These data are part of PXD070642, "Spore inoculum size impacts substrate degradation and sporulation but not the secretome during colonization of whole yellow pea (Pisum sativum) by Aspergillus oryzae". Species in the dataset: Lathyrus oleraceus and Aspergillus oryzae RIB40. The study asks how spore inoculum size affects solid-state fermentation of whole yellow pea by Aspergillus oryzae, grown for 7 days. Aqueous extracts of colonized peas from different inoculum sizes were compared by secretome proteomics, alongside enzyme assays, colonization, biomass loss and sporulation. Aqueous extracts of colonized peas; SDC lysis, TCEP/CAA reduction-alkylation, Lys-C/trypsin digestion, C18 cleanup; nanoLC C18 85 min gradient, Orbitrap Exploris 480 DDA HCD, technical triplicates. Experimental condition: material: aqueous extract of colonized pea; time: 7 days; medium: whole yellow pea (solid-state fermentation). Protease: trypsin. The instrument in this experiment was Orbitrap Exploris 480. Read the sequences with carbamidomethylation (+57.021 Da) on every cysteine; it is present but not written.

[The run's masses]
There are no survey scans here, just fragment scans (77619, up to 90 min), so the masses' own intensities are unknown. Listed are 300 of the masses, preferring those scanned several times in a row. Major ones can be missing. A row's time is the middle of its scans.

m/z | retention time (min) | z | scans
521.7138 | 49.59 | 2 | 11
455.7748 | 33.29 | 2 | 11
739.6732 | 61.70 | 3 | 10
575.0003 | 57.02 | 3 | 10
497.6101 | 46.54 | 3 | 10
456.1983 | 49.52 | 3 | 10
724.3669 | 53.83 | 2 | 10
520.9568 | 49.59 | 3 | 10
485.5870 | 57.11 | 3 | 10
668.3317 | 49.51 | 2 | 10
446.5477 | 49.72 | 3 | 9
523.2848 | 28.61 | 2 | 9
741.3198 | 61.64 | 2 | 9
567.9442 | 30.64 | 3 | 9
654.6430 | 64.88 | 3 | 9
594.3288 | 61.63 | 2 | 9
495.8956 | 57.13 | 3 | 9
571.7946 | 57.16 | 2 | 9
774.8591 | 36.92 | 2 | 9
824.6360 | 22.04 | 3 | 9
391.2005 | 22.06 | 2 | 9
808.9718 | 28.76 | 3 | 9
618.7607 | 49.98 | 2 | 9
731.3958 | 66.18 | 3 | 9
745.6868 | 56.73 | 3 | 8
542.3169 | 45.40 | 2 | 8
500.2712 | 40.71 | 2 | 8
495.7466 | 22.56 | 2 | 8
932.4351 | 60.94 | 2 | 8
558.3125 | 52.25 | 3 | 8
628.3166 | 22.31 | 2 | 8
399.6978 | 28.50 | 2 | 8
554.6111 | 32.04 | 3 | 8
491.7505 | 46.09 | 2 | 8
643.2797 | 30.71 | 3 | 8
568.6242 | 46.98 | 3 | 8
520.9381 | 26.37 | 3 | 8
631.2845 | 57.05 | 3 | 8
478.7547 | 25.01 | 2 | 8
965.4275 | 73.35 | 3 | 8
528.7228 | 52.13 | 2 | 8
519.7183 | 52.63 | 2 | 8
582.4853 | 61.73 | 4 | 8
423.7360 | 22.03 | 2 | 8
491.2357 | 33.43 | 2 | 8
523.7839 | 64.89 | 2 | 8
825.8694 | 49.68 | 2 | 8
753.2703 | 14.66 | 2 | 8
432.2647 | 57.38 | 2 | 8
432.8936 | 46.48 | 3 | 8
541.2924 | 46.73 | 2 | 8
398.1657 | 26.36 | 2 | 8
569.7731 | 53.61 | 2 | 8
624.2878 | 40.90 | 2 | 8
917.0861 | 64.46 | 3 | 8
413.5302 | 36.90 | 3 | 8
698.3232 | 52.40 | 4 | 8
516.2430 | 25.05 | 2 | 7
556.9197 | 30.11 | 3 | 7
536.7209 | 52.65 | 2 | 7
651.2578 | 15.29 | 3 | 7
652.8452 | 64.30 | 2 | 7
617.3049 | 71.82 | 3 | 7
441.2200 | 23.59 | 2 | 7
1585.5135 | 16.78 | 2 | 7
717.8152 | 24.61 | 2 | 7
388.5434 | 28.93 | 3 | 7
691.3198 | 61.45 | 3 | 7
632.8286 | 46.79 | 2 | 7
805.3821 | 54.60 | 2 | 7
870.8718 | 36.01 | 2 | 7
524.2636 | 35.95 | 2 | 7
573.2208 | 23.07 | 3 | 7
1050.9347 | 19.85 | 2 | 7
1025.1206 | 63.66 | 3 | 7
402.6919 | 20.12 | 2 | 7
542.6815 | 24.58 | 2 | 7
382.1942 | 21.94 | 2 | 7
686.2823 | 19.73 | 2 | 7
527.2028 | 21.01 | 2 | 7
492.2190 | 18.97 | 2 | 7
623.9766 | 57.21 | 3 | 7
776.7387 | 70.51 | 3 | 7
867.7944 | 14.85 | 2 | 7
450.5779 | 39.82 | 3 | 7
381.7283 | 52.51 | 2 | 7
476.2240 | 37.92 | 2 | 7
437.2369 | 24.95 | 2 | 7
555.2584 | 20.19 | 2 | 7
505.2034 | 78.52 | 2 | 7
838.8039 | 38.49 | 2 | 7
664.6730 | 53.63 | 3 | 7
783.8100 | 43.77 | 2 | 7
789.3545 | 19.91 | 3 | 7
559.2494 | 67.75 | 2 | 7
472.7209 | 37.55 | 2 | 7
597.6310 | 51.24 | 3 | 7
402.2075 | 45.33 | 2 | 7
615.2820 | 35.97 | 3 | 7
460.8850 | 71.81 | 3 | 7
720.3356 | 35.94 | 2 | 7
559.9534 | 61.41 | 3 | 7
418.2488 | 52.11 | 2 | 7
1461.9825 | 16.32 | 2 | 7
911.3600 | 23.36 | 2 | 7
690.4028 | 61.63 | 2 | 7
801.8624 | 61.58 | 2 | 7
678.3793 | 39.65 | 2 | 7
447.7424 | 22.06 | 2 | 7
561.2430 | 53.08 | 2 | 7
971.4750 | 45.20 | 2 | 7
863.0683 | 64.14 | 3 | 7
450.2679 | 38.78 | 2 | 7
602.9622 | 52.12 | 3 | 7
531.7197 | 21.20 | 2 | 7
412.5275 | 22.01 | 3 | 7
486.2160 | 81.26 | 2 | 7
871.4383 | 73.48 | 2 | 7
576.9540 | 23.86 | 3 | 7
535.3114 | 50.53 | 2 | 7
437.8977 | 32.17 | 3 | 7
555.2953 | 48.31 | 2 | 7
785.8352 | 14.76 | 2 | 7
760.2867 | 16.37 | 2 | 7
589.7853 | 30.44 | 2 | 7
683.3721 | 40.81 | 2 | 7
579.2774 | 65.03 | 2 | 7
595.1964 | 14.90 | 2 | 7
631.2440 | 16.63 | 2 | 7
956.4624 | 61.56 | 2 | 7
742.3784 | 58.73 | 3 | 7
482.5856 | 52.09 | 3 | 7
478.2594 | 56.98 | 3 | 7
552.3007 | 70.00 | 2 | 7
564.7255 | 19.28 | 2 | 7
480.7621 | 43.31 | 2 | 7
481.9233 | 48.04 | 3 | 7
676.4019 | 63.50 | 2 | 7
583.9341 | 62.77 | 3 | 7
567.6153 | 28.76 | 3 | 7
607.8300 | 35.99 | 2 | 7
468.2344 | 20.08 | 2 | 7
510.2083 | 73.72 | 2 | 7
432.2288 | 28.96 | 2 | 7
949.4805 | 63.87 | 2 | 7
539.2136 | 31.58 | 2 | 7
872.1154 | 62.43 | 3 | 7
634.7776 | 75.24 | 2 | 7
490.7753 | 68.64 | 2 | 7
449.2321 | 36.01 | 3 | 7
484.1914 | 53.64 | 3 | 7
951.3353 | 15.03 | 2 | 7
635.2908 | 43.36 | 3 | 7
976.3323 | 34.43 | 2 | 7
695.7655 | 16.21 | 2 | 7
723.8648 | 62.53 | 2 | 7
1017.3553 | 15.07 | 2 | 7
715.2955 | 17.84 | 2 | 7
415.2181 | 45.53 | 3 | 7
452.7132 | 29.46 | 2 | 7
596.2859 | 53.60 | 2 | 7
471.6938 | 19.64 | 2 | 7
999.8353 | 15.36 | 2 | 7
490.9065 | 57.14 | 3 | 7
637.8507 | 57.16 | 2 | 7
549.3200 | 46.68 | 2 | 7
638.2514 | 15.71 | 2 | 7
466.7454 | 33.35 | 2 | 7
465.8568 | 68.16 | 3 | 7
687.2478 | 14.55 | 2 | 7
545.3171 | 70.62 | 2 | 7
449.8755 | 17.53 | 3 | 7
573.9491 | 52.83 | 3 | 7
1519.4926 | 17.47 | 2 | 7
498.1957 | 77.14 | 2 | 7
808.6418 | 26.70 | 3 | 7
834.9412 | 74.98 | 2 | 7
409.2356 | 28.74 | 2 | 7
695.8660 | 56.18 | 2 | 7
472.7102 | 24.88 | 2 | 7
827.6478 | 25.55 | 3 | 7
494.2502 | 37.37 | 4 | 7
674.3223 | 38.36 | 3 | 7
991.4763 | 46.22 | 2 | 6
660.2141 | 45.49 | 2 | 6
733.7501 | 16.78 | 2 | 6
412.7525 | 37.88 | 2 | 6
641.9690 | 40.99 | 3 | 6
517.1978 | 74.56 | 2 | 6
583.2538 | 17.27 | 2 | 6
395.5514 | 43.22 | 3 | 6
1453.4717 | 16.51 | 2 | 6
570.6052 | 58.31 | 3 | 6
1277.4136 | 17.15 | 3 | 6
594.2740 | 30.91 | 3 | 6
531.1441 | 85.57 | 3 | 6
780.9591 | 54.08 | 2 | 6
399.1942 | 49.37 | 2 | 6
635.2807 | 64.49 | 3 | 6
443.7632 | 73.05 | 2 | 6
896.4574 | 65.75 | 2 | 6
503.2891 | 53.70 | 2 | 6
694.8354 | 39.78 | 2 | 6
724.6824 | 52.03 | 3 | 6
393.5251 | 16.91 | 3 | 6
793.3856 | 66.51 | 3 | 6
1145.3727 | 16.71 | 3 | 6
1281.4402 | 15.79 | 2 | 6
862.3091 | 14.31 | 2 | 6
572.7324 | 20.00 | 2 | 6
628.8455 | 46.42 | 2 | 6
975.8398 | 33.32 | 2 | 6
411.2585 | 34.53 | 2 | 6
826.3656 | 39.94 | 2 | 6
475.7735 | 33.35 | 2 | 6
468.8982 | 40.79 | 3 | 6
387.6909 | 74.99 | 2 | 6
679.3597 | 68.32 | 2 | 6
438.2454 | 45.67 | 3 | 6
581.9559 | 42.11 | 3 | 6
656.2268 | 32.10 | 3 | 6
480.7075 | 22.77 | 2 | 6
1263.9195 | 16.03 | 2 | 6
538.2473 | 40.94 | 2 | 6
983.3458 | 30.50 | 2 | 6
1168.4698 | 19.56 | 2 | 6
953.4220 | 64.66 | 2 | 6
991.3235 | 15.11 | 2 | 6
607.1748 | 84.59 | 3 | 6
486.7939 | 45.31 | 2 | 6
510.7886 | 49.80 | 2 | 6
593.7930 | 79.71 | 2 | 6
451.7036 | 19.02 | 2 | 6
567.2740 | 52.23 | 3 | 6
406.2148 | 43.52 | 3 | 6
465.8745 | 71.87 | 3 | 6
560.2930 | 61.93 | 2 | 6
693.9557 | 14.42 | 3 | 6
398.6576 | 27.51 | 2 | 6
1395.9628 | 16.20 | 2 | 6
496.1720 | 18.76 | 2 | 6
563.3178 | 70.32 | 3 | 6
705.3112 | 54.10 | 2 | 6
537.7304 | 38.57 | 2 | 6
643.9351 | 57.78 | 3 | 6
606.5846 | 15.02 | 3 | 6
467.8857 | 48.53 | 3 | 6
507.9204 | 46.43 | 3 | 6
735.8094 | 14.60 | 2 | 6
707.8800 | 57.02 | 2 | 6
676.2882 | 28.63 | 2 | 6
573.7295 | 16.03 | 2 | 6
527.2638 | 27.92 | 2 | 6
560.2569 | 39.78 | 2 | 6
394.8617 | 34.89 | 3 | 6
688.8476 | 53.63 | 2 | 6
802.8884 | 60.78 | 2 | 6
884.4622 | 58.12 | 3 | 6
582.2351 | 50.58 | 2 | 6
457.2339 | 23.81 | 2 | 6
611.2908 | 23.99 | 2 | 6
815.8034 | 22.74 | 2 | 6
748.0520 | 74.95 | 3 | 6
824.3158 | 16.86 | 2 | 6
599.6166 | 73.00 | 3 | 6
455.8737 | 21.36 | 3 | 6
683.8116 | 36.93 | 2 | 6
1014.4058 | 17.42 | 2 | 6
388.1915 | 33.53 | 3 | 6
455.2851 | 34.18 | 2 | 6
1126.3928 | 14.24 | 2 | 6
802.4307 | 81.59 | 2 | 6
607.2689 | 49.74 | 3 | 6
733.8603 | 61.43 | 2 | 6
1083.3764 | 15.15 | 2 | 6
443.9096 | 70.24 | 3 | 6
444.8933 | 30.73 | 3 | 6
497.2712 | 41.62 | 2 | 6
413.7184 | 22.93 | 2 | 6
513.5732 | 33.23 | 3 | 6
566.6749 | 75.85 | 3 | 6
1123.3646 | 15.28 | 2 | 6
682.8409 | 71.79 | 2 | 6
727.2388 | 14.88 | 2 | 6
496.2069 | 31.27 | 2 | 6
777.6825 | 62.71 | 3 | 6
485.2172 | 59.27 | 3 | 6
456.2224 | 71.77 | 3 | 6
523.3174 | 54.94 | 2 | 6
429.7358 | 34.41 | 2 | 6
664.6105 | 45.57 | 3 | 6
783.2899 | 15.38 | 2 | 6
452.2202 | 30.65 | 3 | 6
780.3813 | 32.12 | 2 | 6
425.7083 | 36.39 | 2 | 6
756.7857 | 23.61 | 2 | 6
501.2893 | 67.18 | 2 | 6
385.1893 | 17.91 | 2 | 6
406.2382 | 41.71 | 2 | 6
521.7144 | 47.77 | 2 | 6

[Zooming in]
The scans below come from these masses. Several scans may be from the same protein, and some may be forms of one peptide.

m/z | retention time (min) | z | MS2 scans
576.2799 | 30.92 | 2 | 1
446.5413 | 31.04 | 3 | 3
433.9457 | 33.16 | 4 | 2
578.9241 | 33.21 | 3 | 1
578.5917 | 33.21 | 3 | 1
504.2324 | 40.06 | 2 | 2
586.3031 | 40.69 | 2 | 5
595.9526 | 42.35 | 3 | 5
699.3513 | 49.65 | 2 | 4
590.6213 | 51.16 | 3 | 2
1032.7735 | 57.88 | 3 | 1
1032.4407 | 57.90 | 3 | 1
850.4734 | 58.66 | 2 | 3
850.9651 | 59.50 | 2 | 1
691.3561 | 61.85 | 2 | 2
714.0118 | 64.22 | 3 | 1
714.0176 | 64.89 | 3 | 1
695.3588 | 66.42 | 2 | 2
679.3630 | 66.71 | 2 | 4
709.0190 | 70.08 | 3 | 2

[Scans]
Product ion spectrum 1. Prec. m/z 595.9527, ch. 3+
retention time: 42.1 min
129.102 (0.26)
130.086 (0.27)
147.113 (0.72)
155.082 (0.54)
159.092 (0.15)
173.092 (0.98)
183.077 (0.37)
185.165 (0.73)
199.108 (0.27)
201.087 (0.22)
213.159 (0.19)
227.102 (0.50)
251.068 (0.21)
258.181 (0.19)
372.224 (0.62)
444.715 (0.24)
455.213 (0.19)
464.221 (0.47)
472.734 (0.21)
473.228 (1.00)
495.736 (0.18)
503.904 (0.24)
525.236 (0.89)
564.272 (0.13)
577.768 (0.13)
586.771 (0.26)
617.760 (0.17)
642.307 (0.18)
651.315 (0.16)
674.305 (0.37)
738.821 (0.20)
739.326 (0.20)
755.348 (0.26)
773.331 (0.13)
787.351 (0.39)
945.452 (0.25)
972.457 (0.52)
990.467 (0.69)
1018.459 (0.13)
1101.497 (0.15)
Peak labels:
147.113,y1 +K
564.272,y5
651.315,y6 +S
972.457,y9 +PSH
617.760,y11^2+ +DM(ox)
674.305,y12^2+ +I
738.821,y13^2+ +E
787.351,y14^2+ +P
525.236,y14^3+
213.159,b2 +VI
129.102,y1-18
130.086,y1-17
642.307,y12-64^2+
755.348,y14-64^2+
185.165,a2
455.213,PEID internal
159.092,W immonium
739.326,y13^2+ isotope
First choice: VIPEIDM(ox)PSHSSSGWK
Estimated probability: 99%
Source protein: Beta-hexosaminidase (AO090005000639, Q2URY6)

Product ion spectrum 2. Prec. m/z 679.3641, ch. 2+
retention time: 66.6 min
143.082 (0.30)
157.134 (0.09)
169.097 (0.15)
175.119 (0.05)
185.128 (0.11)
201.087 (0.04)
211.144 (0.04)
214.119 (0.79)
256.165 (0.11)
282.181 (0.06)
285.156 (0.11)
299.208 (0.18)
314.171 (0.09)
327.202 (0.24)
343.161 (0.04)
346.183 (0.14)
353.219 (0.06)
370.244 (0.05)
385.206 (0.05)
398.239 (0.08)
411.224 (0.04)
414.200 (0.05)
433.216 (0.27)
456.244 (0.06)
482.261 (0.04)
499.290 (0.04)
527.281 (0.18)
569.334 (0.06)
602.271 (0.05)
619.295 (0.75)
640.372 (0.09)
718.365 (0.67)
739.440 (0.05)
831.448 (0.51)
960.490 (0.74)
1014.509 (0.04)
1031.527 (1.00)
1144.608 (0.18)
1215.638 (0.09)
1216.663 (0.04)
Peak labels:
175.119,y1 +R
346.183,y3 +GN
433.216,y4 +S
619.295,y5 +W
718.365,y6 +V
831.448,y7 +L
960.490,y8 +E
1031.527,y9 +A
1144.608,y10 +L
1215.638,y11 +A
143.082,b2 +AA
214.119,b3 +A
327.202,b4 +L
398.239,b5 +A
527.281,b6 +E
640.372,b7 +L
739.440,b8 +V
602.271,y5-17
1014.509,y9-17
299.208,a4
370.244,a5
499.290,a6
157.134,AL-28 internal
185.128,AL internal
201.087,AE internal
256.165,AAL internal
314.171,LAE internal
385.206,ALAE internal
First choice: AAALAELVWSGNR
Estimated probability: 99%
Source protein: Beta-hexosaminidase (AO090005000639, Q2URY6)

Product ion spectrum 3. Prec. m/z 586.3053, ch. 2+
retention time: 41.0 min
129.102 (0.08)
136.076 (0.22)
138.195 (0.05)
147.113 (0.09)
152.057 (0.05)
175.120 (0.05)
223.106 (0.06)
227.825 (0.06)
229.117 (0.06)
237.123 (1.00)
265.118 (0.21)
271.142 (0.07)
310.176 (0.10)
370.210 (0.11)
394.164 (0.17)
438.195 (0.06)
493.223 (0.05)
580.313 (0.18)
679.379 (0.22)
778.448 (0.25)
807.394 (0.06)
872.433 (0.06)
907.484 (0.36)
Peak labels:
147.113,y1 +K
310.176,y2 +Y
580.313,y5 +GNV
679.379,y6 +V
778.448,y7 +V
907.484,y8 +E
265.118,b2 +TY
394.164,b3 +E
129.102,y1-18
237.123,a2
229.117,EV internal
271.142,VGN internal
370.210,VVGN internal
136.076,Y immonium
First choice: TYEVVGNVYK
Estimated probability: 99%
Source protein: Beta-hexosaminidase (AO090005000639, Q2URY6)

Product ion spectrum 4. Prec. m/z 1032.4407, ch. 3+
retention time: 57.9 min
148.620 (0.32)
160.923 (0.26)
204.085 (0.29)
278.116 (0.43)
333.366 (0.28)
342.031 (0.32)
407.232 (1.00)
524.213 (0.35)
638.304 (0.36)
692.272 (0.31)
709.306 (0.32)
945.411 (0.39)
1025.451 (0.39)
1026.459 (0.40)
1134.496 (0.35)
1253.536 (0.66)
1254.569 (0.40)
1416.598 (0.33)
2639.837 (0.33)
Peak labels:
407.232,y3 +PYK
638.304,y5 +CA
1025.451,y9
1253.536,y12 +GGN
1416.598,y13 +Y
278.116,b2 +YN
524.213,b4 +VM(ox)
709.306,b6 +AN
692.272,b6-17
1026.459,y9 isotope
First choice: YNVM(ox)ANPDANTPNFNYGGNGGSWCAPYK
Estimated probability: 90%
Source protein: Beta-hexosaminidase (AO090005000639, Q2URY6)

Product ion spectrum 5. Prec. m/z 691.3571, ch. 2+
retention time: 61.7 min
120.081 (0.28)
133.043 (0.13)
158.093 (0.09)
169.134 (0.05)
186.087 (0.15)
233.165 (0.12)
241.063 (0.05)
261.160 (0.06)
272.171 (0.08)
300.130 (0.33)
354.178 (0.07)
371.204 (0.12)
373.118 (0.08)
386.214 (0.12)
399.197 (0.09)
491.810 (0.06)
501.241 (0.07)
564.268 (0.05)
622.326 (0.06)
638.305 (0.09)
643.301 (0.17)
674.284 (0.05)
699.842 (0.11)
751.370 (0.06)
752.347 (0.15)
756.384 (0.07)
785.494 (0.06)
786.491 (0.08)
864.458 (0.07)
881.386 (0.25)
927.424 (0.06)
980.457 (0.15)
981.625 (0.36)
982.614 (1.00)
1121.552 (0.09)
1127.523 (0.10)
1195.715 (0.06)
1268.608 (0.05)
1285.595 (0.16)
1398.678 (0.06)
Peak labels:
622.326,y6
751.370,y7 +E
864.458,y8 +L
1121.552,y10 +EQ
1268.608,y11 +F
261.160,b2 +IF
501.241,b4-17
233.165,a2
120.081,F immonium
First choice: IFEQLEGMSLSK
Estimated probability: 90%
Source protein: Beta-hexosaminidase (AO090005000639, Q2URY6)

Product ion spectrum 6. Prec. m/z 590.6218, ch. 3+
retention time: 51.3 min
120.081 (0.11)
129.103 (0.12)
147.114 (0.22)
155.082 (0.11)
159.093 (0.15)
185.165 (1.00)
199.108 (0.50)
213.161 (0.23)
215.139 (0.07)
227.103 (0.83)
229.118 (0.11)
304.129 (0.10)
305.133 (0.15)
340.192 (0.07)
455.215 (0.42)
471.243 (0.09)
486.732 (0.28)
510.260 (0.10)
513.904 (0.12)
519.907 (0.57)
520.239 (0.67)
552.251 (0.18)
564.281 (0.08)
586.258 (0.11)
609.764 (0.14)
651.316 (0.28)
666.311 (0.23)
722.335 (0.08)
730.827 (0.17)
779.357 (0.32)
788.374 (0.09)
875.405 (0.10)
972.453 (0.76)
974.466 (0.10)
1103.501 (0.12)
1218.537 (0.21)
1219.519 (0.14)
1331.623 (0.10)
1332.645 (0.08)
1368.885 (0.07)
Against scan 1, this peptide measures about 15.99 Da lighter. Recurring here: scan 1's b2, y1, y5, y6 and y9. Moved by the same mass, divided by the ion's charge: that scan's y11^2+ to 609.764, y12^2+ to 666.311, y13^2+ to 730.827, y14^2+ to 779.357, y14^3+ to 519.907.
Peak labels:
147.114,y1 +K
564.281,y5
651.316,y6 +S
788.374,y7 +H
875.405,y8 +S
972.453,y9 +P
486.732,y9^2+
1103.501,y10 +M
552.251,y10^2+
1218.537,y11 +D
609.764,y11^2+
1331.623,y12 +I
666.311,y12^2+
730.827,y13^2+ +E
779.357,y14^2+ +P
519.907,y14^3+
213.161,b2 +VI
129.103,y1-18
185.165,a2
199.108,PE-28 internal
227.103,PE internal
229.118,ID internal
455.215,PEID internal
586.258,PEIDM internal
159.093,W immonium
520.239,y14^3+ isotope
First choice: VIPEIDMPSHSSSGWK
Estimated probability: 99%
Source protein: Beta-hexosaminidase (AO090005000639, Q2URY6)

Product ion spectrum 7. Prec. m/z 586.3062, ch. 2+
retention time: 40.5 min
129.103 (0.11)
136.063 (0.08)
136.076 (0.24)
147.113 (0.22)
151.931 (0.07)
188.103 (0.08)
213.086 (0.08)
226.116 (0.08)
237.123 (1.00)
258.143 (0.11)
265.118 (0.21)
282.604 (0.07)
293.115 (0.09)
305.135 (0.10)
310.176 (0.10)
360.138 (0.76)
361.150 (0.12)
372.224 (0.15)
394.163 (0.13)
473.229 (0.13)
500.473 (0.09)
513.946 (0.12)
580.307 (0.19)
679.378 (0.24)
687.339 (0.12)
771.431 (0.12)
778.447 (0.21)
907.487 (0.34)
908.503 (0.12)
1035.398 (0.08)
The same precursor as scan 3 and at about the same time. Shared peaks include that scan's b2, b3, y1, y2, y5, y6, y7 and y8.
Peak labels:
147.113,y1 +K
310.176,y2 +Y
580.307,y5 +GNV
679.378,y6 +V
778.447,y7 +V
907.487,y8 +E
265.118,b2 +TY
394.163,b3 +E
129.103,y1-18
237.123,a2
293.115,YE internal
136.076,Y immonium
First choice: TYEVVGNVYK
Estimated probability: 90%
Source protein: Beta-hexosaminidase (AO090005000639, Q2URY6)

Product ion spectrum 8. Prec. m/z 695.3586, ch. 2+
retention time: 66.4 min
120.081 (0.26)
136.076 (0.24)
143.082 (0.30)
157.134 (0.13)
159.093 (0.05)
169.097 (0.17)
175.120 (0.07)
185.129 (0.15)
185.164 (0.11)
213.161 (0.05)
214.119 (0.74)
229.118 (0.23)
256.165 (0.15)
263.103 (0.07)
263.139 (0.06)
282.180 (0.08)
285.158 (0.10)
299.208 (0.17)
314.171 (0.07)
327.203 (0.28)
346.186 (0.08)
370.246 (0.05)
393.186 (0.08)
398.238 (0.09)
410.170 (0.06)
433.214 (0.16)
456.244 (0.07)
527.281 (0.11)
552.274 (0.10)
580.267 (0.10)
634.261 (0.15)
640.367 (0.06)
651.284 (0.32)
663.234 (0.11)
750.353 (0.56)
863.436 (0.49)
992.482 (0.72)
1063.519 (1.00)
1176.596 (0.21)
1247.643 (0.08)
Relative to scan 2, this peptide measures about 31.99 Da heavier. Recurring here: that scan's b3, b4, b5, b6, b7, y1, y3 and y4. Shifted by that mass: that scan's y5 to 651.284, y6 to 750.353, y7 to 863.436, y8 to 992.482, y9 to 1063.519.
Peak labels:
175.120,y1 +R
346.186,y3 +GN
433.214,y4 +S
651.284,y5 +W(diox)
750.353,y6 +V
863.436,y7 +L
992.482,y8 +E
1063.519,y9 +A
1176.596,y10 +L
1247.643,y11 +A
143.082,b2 +AA
214.119,b3 +A
327.203,b4 +L
398.238,b5 +A
527.281,b6 +E
640.367,b7 +L
634.261,y5-17
299.208,a4
370.246,a5
157.134,AL-28 internal
185.129,AL internal
185.164,LV-28 internal
213.161,LV internal
256.165,AAL internal
314.171,LAE internal
159.093,W immonium
First choice: AAALAELVW(diox)SGNR
Estimated probability: 90%
Source protein: Beta-hexosaminidase (AO090005000639, Q2URY6)

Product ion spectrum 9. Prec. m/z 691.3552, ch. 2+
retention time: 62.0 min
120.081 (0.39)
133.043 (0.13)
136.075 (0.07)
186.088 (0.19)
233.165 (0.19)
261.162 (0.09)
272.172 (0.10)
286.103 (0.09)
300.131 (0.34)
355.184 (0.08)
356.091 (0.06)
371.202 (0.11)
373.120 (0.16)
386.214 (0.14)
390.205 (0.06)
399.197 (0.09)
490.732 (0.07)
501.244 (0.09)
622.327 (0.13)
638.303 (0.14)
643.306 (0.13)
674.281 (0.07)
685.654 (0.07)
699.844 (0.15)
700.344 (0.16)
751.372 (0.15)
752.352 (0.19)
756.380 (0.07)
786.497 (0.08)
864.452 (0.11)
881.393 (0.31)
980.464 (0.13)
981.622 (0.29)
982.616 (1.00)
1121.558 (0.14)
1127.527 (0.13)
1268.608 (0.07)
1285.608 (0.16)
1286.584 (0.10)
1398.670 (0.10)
The same precursor as scan 5 and at about the same time. The peaks in common include scan 5's b2, y6, y7, y8 and y10.
Peak labels:
622.327,y6
751.372,y7 +E
864.452,y8 +L
1121.558,y10 +EQ
261.162,b2 +IF
390.205,b3 +E
233.165,a2
120.081,F immonium
First choice: IFEQLEGMSLSK
Estimated probability: 99%
Source protein: Beta-hexosaminidase (AO090005000639, Q2URY6)

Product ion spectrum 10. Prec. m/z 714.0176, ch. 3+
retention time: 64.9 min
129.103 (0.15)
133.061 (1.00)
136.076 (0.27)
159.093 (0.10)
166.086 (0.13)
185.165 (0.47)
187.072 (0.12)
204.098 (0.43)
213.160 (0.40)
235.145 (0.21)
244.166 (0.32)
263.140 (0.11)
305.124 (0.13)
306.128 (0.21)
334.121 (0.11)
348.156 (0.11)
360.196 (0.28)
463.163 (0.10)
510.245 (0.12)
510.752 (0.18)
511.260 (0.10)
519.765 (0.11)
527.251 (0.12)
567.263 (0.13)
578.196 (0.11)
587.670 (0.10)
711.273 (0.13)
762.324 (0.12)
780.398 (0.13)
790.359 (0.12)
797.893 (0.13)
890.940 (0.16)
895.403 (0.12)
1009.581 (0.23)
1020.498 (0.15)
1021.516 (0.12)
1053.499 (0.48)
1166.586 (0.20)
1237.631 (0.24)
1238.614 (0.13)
Peak labels:
244.166,y2 +PK
780.398,y7
1053.499,y10 +SAD
527.251,y10^2+
1166.586,y11 +L
1237.631,y12 +A
797.893,y15^2+ +EDI
890.940,y16^2+ +W
213.160,b2 +LV
360.196,b3 +M(ox)
790.359,b6 +WED
129.103,y1-18
185.165,a2
463.163,M(ox)WE internal
578.196,M(ox)WED internal
159.093,W immonium
First choice: LVM(ox)WEDIALSADNAHDVPK
Estimated probability: 99%
Source protein: Beta-hexosaminidase (AO090005000639, Q2URY6)

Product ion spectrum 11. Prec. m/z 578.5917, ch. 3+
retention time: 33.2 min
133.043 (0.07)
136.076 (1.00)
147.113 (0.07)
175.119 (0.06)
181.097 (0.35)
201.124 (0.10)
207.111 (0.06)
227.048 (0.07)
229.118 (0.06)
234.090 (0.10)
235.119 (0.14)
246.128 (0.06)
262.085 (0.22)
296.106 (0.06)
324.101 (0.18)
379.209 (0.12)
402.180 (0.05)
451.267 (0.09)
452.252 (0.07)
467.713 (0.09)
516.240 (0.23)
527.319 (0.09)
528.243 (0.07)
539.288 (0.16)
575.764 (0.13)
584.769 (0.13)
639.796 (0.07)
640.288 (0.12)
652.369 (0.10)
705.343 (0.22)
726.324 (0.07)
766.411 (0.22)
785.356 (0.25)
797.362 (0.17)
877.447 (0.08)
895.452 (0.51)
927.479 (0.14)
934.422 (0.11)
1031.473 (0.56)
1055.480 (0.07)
Peak labels:
175.119,y1 +R
451.267,y3 +LY
726.324,y5 +CD
797.362,y6 +A
934.422,y7 +H
467.713,y7^2+
1031.473,y8 +P
516.240,y8^2+
584.769,y9^2+ +H
705.343,y11^2+ +LQ
785.356,y12^2+ +C
324.101,b2 +YC
575.764,y9-18^2+
639.796,y10-18^2+
640.288,y10-17^2+
296.106,a2
201.124,DL-28 internal
229.118,DL internal
235.119,HP internal
379.209,LQH internal
402.180,CLQ internal
133.043,C(cam) immonium
136.076,Y immonium
First choice: YCLQHPHACDLYR selected as M+1
Estimated probability: 99%
Source protein: Beta-hexosaminidase (AO090005000639, Q2URY6)

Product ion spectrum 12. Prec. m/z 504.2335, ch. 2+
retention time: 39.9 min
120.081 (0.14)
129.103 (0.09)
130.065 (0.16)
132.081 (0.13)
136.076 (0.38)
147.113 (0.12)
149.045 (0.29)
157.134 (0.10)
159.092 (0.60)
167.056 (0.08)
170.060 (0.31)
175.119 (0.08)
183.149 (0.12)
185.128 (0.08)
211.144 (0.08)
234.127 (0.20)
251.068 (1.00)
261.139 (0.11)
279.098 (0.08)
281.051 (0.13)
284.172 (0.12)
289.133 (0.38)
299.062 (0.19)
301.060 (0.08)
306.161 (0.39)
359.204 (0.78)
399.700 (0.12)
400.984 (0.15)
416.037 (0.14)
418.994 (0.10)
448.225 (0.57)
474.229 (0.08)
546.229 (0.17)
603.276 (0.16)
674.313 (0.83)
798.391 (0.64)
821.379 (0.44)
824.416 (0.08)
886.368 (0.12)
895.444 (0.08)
Peak labels:
175.119,y1 +R
359.204,y3 +PS
474.229,y4 +D
603.276,y5 +E
674.313,y6 +A
821.379,y7 +F
306.161,a2
120.081,F immonium
159.092,W immonium
First choice: WFAEDPSR
Estimated probability: 99%
Source protein: Beta-hexosaminidase (AO090005000639, Q2URY6)

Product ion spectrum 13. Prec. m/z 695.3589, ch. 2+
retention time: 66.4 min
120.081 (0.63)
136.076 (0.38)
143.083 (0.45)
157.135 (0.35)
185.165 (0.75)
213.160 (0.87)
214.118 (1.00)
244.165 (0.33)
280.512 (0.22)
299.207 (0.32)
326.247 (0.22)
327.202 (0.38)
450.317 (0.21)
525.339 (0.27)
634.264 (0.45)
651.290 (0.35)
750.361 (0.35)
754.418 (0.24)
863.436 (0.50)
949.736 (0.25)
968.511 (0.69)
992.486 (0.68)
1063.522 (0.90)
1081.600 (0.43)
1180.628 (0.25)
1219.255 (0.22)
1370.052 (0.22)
Same precursor as scan 8 and at about the same time. The peaks in common include that scan's b2, b3, b4, y5, y6, y7, y8 and y9.
Peak labels:
651.290,y5
750.361,y6 +V
863.436,y7 +L
992.486,y8 +E
1063.522,y9 +A
143.083,b2 +AA
214.118,b3 +A
327.202,b4 +L
634.264,y5-17
299.207,a4
185.165,LV-28 internal
213.160,LV internal
First choice: AAALAELVW(diox)SGNR
Estimated probability: 85%
Other candidates: none of these - 15%
Source protein: Beta-hexosaminidase (AO090005000639, Q2URY6)

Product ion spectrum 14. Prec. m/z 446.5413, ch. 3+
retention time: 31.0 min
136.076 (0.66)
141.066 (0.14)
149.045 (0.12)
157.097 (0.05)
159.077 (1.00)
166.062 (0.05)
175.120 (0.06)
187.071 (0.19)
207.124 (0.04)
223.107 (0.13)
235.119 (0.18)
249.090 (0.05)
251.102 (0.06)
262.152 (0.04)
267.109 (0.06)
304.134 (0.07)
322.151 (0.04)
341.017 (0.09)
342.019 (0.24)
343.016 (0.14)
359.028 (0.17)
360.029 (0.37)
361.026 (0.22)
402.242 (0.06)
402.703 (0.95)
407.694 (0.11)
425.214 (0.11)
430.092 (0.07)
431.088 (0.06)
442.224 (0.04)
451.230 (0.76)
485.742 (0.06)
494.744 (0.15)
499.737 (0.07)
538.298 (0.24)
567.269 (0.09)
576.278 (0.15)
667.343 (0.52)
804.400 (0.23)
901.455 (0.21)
Peak labels:
175.120,y1 +R
262.152,y2 +S
425.214,y3 +Y
538.298,y4 +I
667.343,y5 +E
804.400,y6 +H
402.703,y6^2+
901.455,y7 +P
451.230,y7^2+
494.744,y8^2+ +S
576.278,y9^2+ +Y
187.071,b2 +DA
442.224,y7-18^2+
485.742,y8-18^2+
567.269,y9-18^2+
159.077,a2
207.124,PH-28 internal
223.107,YS-28 internal
235.119,PH internal
251.102,YS internal
267.109,HE internal
322.151,SPH internal
136.076,Y immonium
First choice: DAYSPHEIYSR
Estimated probability: 99%
Source protein: Beta-hexosaminidase (AO090005000639, Q2URY6)

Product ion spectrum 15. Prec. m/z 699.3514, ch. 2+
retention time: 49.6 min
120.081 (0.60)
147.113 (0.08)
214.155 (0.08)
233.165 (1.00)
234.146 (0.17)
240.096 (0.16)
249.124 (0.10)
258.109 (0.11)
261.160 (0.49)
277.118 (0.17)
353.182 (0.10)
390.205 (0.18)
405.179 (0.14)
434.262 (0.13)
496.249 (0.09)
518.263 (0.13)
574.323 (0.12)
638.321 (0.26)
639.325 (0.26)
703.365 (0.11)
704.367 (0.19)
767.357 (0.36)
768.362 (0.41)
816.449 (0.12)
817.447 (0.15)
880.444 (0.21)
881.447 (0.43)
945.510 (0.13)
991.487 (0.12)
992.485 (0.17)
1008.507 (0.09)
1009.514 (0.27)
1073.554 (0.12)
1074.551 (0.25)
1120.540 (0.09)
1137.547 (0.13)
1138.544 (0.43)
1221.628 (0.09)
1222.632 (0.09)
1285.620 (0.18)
Relative to scan 5, the neutral mass is about 15.99 Da heavier. Recurring here: that scan's b2. Moved by the same mass: that scan's y6 to 638.321, y7 to 767.357, y8 to 880.444, y10 to 1137.547.
Peak labels:
147.113,y1 +K
234.146,y2 +S
434.262,y4 +SL
638.321,y6 +GM(ox)
767.357,y7 +E
880.444,y8 +L
1008.507,y9 +Q
1137.547,y10 +E
261.160,b2 +IF
390.205,b3 +E
518.263,b4 +Q
574.323,y6-64
703.365,y7-64
816.449,y8-64
991.487,y9-17
496.249,y9-17^2+
1073.554,y10-64
233.165,a2
249.124,FE-28 internal
258.109,EQ internal
277.118,FE internal
405.179,FEQ internal
120.081,F immonium
First choice: IFEQLEGM(ox)SLSK
Estimated probability: 99%
Source protein: Beta-hexosaminidase (AO090005000639, Q2URY6)

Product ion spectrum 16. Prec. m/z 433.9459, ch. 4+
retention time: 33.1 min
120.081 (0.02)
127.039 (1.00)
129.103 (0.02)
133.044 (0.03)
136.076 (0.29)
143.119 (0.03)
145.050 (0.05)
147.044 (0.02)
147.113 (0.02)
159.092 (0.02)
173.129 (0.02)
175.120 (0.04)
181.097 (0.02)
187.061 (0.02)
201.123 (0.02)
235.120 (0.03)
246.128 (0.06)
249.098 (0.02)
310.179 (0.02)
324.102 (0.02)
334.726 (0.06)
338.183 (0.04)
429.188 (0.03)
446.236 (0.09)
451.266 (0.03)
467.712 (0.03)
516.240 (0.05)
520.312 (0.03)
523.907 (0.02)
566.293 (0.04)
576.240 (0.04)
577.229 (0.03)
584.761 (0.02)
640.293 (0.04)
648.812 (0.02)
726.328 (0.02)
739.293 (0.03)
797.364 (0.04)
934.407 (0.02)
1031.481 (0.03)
Peak labels:
175.120,y1 +R
338.183,y2 +Y
451.266,y3 +L
566.293,y4 +D
726.328,y5 +C
797.364,y6 +A
934.407,y7 +H
467.712,y7^2+
1031.481,y8 +P
516.240,y8^2+
584.761,y9^2+ +H
523.907,y12^3+ +CLQ
324.102,b2 +YC
640.293,y10-17^2+
133.044,C(cam) immonium
136.076,Y immonium
First choice: YCLQHPHACDLYR
Estimated probability: 99%
Source protein: Beta-hexosaminidase (AO090005000639, Q2URY6)

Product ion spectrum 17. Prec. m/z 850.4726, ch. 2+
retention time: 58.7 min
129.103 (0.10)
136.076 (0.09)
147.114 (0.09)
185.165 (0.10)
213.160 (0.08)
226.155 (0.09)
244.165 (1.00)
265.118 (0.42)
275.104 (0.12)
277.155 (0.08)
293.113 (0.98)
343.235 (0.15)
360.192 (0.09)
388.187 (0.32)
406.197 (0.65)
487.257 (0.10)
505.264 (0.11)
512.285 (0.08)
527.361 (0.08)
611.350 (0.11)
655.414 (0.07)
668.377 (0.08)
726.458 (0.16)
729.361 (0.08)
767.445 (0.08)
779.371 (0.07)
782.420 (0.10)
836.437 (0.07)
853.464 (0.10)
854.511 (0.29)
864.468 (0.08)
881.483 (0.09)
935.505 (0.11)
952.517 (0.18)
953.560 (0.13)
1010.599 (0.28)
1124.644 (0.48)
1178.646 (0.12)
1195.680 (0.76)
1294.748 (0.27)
Peak labels:
147.114,y1 +K
244.165,y2 +P
343.235,y3 +V
527.361,y5 +AL
655.414,y6 +Q
726.458,y7 +A
854.511,y8 +Q
1010.599,y10 +GV
1124.644,y11 +N
1195.680,y12 +A
1294.748,y13 +V
293.113,b2 +EY
406.197,b3 +L
505.264,b4 +V
129.103,y1-18
226.155,y2-18
1178.646,y12-17
275.104,b2-18
388.187,b3-18
487.257,b4-18
729.361,b7-18
265.118,a2
185.165,LV-28 internal
213.160,LV internal
277.155,YL internal
136.076,Y immonium
First choice: EYLVANGVQAQALVPK
Estimated probability: 99%
Source protein: Beta-hexosaminidase (AO090005000639, Q2URY6)

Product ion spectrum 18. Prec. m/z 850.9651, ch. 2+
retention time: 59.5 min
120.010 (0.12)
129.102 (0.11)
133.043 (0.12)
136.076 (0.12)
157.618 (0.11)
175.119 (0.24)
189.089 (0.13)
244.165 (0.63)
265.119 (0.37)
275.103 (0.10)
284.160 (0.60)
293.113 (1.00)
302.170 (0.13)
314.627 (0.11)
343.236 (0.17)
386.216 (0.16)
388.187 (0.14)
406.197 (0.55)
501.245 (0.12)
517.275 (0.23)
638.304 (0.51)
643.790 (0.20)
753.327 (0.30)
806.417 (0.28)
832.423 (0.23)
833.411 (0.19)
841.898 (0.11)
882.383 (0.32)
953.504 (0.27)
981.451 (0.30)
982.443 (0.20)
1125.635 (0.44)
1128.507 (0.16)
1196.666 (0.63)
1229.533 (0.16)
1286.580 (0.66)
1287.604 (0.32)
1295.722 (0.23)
Relative to scan 17, the neutral mass is about 0.98 Da heavier. The peaks in common include scan 17's b2, b3, y2 and y3. Shifted by that mass: that scan's y11 to 1125.635, y12 to 1196.666, y13 to 1295.722.
Peak labels:
244.165,y2 +PK
343.236,y3 +V
1125.635,y11
1196.666,y12 +A
1295.722,y13 +V
293.113,b2 +EY
406.197,b3 +L
129.102,y1-18
275.103,b2-18
388.187,b3-18
265.119,a2
136.076,Y immonium
First choice: EYLVAN(deam)GVQAQALVPK
Estimated probability: 75%
Other candidates: none of these - 25%
Source protein: Beta-hexosaminidase (AO090005000639, Q2URY6), if the peptide is right

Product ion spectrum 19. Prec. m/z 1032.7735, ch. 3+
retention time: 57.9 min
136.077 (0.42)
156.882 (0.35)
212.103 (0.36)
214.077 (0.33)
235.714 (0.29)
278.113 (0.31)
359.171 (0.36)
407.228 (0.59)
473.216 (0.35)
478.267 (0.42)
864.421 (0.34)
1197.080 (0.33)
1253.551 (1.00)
Peak labels:
407.228,y3 +PYK
478.267,y4 +A
1253.551,y12
278.113,b2 +YN
359.171,b3-18
212.103,NP internal
473.216,PNFN internal
136.077,Y immonium
First choice: YNVM(ox)ANPDANTPNFNYGGNGGSWCAPYK selected as M+1
Estimated probability: 50%
Other candidates: none of these - 50%
Source protein: Beta-hexosaminidase (AO090005000639, Q2URY6), if the peptide is right

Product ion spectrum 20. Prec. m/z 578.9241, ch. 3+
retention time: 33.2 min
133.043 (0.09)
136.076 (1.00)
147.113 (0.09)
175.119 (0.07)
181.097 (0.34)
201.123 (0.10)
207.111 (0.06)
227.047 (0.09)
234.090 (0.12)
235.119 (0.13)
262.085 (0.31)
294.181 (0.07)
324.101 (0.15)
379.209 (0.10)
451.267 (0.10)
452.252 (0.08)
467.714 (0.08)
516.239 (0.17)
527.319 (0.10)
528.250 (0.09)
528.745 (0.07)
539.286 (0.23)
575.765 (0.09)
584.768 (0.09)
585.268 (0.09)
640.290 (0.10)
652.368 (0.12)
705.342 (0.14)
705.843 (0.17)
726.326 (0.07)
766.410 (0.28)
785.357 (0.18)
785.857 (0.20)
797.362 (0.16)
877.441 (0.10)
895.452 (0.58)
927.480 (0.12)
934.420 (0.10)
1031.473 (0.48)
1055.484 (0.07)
Peak labels:
175.119,y1 +R
451.267,y3 +LY
726.326,y5 +CD
797.362,y6 +A
934.420,y7 +H
467.714,y7^2+
1031.473,y8 +P
516.239,y8^2+
584.768,y9^2+ +H
705.342,y11^2+ +LQ
785.357,y12^2+ +C
324.101,b2 +YC
575.765,y9-18^2+
640.290,y10-17^2+
235.119,HP internal
379.209,LQH internal
133.043,C(cam) immonium
136.076,Y immonium
585.268,y9^2+ isotope
705.843,y11^2+ isotope
785.857,y12^2+ isotope
First choice: YCLQHPHACDLYR selected as M+2
Estimated probability: 75%
Other candidates: YCLQ(deam)HPHACDLYR selected as M+1 - 15%
Either deamidation, or the instrument picked a heavier isotope.
Source protein: Beta-hexosaminidase (AO090005000639, Q2URY6)

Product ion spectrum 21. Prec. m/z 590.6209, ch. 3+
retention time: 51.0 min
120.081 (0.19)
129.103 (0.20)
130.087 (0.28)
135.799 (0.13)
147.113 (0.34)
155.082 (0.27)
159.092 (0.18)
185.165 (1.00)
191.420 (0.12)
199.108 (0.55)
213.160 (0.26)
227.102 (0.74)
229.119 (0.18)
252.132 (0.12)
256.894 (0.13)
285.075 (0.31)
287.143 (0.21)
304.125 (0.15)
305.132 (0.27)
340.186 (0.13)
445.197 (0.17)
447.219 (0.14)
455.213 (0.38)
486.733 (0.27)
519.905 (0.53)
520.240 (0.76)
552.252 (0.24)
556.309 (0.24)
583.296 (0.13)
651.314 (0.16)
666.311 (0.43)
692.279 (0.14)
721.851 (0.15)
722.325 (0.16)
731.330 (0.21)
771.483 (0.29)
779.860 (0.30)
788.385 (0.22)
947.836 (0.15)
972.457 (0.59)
The same precursor as scan 6 and at about the same time. Recurring here: scan 6's b2, y1, y6, y9, y9^2+, y10^2+, y12^2+ and y14^3+.
Peak labels:
147.113,y1 +K
651.314,y6
972.457,y9 +PSH
486.733,y9^2+
552.252,y10^2+ +M
666.311,y12^2+ +ID
519.905,y14^3+ +PE
213.160,b2 +VI
129.103,y1-18
130.087,y1-17
185.165,a2
340.186,IPE internal
455.213,PEID internal
159.092,W immonium
520.240,y14^3+ isotope
First choice: VIPEIDMPSHSSSGWK
Estimated probability: 90%
Source protein: Beta-hexosaminidase (AO090005000639, Q2URY6)

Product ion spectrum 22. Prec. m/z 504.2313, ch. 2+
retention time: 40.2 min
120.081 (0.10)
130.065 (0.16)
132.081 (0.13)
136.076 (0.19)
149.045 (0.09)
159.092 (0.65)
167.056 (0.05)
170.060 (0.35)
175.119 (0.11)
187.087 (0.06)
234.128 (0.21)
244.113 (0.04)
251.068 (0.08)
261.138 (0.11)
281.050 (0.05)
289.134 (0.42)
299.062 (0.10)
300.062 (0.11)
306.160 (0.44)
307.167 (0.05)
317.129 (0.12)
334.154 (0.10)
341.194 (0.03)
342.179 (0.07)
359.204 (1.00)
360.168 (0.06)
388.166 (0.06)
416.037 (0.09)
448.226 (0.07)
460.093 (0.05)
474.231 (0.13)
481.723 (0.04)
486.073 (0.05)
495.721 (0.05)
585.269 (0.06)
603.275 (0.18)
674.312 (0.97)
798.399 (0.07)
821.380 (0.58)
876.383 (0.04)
Same precursor as scan 12 and at about the same time. The peaks in common include that scan's y1, y3, y4, y5, y6 and y7.
Peak labels:
175.119,y1 +R
359.204,y3 +PS
474.231,y4 +D
603.275,y5 +E
674.312,y6 +A
821.380,y7 +F
334.154,b2 +WF
341.194,y3-18
342.179,y3-17
585.269,y5-18
306.160,a2
495.721,parent-17^2+
120.081,F immonium
159.092,W immonium
First choice: WFAEDPSR
Estimated probability: 99%
Source protein: Beta-hexosaminidase (AO090005000639, Q2URY6)

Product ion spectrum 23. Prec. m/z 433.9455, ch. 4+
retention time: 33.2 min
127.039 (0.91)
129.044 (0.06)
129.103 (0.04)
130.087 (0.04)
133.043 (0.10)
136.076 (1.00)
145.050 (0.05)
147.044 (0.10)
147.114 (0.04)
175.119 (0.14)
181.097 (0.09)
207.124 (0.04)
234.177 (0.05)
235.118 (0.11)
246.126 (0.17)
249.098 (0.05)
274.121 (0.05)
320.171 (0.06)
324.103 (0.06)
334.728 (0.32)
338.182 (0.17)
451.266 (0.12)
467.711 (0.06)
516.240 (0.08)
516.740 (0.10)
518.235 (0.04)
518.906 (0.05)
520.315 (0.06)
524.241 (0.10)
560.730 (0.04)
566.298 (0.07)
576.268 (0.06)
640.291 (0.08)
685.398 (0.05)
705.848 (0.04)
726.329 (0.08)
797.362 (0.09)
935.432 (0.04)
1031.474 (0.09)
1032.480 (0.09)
The same precursor as scan 16 and at about the same time. Recurring here: that scan's y2, y3, y4, y5, y6, y7^2+, y8 and y8^2+.
Peak labels:
175.119,y1 +R
338.182,y2 +Y
451.266,y3 +L
566.298,y4 +D
726.329,y5 +C
797.362,y6 +A
467.711,y7^2+ +H
1031.474,y8 +P
516.240,y8^2+
324.103,b2 +YC
320.171,y2-18
640.291,y10-17^2+
207.124,HP-28 internal
235.118,HP internal
246.126,CL-28 internal
274.121,CL internal
133.043,C(cam) immonium
136.076,Y immonium
1032.480,y8 isotope
First choice: YCLQHPHACDLYR
Estimated probability: 99%
Source protein: Beta-hexosaminidase (AO090005000639, Q2URY6)

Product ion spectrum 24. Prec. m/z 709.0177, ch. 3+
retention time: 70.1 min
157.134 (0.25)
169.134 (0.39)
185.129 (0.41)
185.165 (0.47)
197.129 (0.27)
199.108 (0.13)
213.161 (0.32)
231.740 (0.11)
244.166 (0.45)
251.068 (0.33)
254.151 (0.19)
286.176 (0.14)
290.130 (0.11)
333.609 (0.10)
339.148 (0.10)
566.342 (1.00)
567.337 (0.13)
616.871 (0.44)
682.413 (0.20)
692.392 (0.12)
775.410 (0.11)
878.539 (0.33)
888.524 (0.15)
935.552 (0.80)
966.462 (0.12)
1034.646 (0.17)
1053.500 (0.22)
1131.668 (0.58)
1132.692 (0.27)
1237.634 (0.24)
Peak labels:
244.166,y2 +PK
966.462,y9
1053.500,y10 +S
1237.634,y12 +AL
213.161,b2 +LV
185.165,a2
First choice: LVMWEDIALSADNAHDVPK selected as M+1
Estimated probability: 90%
Source protein: Beta-hexosaminidase (AO090005000639, Q2URY6)

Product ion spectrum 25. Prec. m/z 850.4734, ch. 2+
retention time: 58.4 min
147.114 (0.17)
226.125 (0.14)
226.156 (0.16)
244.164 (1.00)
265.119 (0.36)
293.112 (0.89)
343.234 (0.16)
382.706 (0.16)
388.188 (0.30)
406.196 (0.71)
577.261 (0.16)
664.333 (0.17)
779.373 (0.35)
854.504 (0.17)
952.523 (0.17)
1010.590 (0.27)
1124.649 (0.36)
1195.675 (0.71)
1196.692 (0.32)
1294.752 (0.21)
Same precursor as scan 17 and at about the same time. Shared peaks include that scan's y1, y2, y3, y8, y10, y11, y12 and y13.
Peak labels:
147.114,y1 +K
244.164,y2 +P
343.234,y3 +V
854.504,y8
1010.590,y10 +GV
1124.649,y11 +N
1195.675,y12 +A
1294.752,y13 +V
293.112,b2 +EY
406.196,b3 +L
226.156,y2-18
388.188,b3-18
265.119,a2
First choice: EYLVANGVQAQALVPK
Estimated probability: 99%
Source protein: Beta-hexosaminidase (AO090005000639, Q2URY6)

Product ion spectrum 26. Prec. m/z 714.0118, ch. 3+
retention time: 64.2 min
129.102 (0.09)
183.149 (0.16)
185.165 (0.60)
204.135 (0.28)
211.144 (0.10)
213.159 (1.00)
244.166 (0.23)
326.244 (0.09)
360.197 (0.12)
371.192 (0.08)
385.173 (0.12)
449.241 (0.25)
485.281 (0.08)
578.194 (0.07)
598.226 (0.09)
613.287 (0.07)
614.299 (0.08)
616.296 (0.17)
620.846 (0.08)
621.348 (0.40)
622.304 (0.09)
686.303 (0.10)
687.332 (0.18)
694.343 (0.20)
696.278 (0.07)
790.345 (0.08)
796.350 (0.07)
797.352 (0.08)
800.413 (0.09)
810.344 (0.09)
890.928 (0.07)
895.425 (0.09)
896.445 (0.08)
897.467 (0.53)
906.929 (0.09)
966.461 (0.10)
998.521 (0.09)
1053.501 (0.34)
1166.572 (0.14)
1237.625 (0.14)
The same precursor as scan 10. Recurring here: that scan's b2, b3, b6, y2, y10, y11, y12 and y16^2+.
Peak labels:
244.166,y2 +PK
895.425,y8
966.461,y9 +A
1053.501,y10 +S
1166.572,y11 +L
1237.625,y12 +A
890.928,y16^2+
213.159,b2 +LV
360.197,b3 +M(ox)
790.345,b6 +WED
129.102,y1-18
185.165,a2
578.194,M(ox)WED internal
First choice: LVM(ox)WEDIALSADNAHDVPK
Estimated probability: 90%
Source protein: Beta-hexosaminidase (AO090005000639, Q2URY6)

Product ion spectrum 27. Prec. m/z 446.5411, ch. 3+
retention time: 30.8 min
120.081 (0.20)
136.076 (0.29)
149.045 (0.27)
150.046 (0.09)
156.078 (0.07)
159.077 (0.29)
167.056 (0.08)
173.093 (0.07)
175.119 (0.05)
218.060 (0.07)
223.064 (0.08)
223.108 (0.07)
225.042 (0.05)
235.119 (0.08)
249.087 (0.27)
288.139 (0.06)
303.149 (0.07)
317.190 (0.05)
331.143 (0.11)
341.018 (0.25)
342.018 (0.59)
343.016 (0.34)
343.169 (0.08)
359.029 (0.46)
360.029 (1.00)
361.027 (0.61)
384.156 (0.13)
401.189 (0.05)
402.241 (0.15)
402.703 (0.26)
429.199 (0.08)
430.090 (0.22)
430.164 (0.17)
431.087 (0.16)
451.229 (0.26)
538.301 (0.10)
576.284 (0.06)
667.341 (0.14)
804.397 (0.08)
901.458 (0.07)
Same precursor as scan 14 and at about the same time. Recurring here: that scan's y1, y4, y5, y6, y6^2+, y7, y7^2+ and y9^2+.
Peak labels:
175.119,y1 +R
538.301,y4 +IYS
667.341,y5 +E
804.397,y6 +H
402.703,y6^2+
901.458,y7 +P
451.229,y7^2+
576.284,y9^2+ +YS
159.077,a2
136.076,Y immonium
First choice: DAYSPHEIYSR
Estimated probability: 99%
Source protein: Beta-hexosaminidase (AO090005000639, Q2URY6)

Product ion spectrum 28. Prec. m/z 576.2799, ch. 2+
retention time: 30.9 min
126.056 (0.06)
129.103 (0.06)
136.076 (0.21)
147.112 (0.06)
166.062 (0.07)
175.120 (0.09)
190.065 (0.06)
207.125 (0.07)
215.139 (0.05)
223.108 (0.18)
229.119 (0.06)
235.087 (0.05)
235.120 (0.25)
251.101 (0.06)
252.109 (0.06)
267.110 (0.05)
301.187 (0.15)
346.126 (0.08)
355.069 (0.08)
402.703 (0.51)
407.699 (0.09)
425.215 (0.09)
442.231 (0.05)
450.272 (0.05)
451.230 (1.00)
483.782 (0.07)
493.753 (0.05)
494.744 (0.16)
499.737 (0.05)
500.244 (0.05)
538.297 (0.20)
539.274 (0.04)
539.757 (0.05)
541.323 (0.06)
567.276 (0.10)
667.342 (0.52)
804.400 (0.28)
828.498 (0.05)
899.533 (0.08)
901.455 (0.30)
Relative to scan 27, the neutral mass is about 186.06 Da lighter. The peaks in common include scan 27's y1, y4, y5, y6, y6^2+, y7 and y7^2+.
Peak labels:
175.120,y1 +R
425.215,y3 +YS
538.297,y4 +I
667.342,y5 +E
804.400,y6 +H
402.703,y6^2+
901.455,y7 +P
451.230,y7^2+
494.744,y8^2+ +S
251.101,b2 +YS
442.231,y7-18^2+
223.108,a2
567.276,parent-18^2+
207.125,PH-28 internal
235.120,PH internal
267.110,HE internal
136.076,Y immonium
First choice: YSPHEIYSR
Estimated probability: 99%
Source protein: Beta-hexosaminidase (AO090005000639, Q2URY6)

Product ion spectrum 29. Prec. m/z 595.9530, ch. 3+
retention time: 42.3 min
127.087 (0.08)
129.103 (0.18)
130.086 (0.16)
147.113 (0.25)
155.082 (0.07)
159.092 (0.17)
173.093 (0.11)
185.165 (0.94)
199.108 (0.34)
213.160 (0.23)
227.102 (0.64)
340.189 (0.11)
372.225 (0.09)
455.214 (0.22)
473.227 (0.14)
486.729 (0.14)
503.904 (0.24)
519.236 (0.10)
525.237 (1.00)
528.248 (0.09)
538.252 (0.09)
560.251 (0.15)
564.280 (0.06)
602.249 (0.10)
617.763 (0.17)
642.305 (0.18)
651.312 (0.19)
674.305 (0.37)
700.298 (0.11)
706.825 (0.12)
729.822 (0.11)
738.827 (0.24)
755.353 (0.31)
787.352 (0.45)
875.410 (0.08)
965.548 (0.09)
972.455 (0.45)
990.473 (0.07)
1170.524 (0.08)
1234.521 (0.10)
The same precursor as scan 1 and at about the same time. The peaks in common include scan 1's y5, y6, y9, y11^2+, y12^2+, y13^2+, y14^2+ and y14^3+.
Peak labels:
147.113,y1 +K
564.280,y5
651.312,y6 +S
875.410,y8 +SH
972.455,y9 +P
486.729,y9^2+
560.251,y10^2+ +M(ox)
1234.521,y11 +D
617.763,y11^2+
674.305,y12^2+ +I
738.827,y13^2+ +E
787.352,y14^2+ +P
525.237,y14^3+
213.160,b2 +VI
129.103,y1-18
130.086,y1-17
528.248,y10-64^2+
1170.524,y11-64
642.305,y12-64^2+
706.825,y13-64^2+
729.822,y13-18^2+
755.353,y14-64^2+
185.165,a2
199.108,PE-28 internal
227.102,PE internal
340.189,IPE internal
455.214,PEID internal
602.249,PEIDM(ox) internal
159.092,W immonium
First choice: VIPEIDM(ox)PSHSSSGWK
Estimated probability: 99%
Source protein: Beta-hexosaminidase (AO090005000639, Q2URY6)

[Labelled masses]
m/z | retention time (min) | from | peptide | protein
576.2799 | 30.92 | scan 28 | YSPHEIYSR | Beta-hexosaminidase (Q2URY6)
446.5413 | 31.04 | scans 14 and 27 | DAYSPHEIYSR | Beta-hexosaminidase (Q2URY6)
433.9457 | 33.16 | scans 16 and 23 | YCLQHPHACDLYR | Beta-hexosaminidase (Q2URY6)
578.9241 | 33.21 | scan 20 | YCLQHPHACDLYR selected as M+2 (uncertain) | Beta-hexosaminidase (Q2URY6)
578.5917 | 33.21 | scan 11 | YCLQHPHACDLYR selected as M+1 | Beta-hexosaminidase (Q2URY6)
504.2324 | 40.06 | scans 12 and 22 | WFAEDPSR | Beta-hexosaminidase (Q2URY6)
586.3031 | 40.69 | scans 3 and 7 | TYEVVGNVYK | Beta-hexosaminidase (Q2URY6)
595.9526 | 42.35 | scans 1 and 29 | VIPEIDM(ox)PSHSSSGWK | Beta-hexosaminidase (Q2URY6)
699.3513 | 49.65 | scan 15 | IFEQLEGM(ox)SLSK | Beta-hexosaminidase (Q2URY6)
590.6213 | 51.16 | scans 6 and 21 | VIPEIDMPSHSSSGWK | Beta-hexosaminidase (Q2URY6)
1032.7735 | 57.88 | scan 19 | YNVM(ox)ANPDANTPNFNYGGNGGSWCAPYK selected as M+1 (uncertain) | Beta-hexosaminidase (Q2URY6), if the peptide is right
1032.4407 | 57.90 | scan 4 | YNVM(ox)ANPDANTPNFNYGGNGGSWCAPYK | Beta-hexosaminidase (Q2URY6)
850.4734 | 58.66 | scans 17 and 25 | EYLVANGVQAQALVPK | Beta-hexosaminidase (Q2URY6)
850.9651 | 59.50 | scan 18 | EYLVAN(deam)GVQAQALVPK (uncertain) | Beta-hexosaminidase (Q2URY6), if the peptide is right
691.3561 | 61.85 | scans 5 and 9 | IFEQLEGMSLSK | Beta-hexosaminidase (Q2URY6)
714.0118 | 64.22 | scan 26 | LVM(ox)WEDIALSADNAHDVPK | Beta-hexosaminidase (Q2URY6)
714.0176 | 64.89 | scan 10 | LVM(ox)WEDIALSADNAHDVPK | Beta-hexosaminidase (Q2URY6)
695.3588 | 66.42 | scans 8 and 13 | AAALAELVW(diox)SGNR | Beta-hexosaminidase (Q2URY6)
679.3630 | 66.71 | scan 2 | AAALAELVWSGNR | Beta-hexosaminidase (Q2URY6)
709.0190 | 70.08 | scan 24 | LVMWEDIALSADNAHDVPK selected as M+1 | Beta-hexosaminidase (Q2URY6)

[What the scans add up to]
- Scans 1, 2, 3, 4, 5, 6, 7, 8, 9, 10, 11, 12, 13, 14, 15, 16, 17, 20, 21, 22, 23, 24, 25, 26, 27, 28 and 29: 11 peptides of Beta-hexosaminidase (AO090005000639, Q2URY6). These scans cover residues 201-212, 239-249, 266-281, 320-329, 361-368, 394-412, 460-487, 534-546 and 566-594 of its 600 residues. Scans 18 and 19 may belong here too.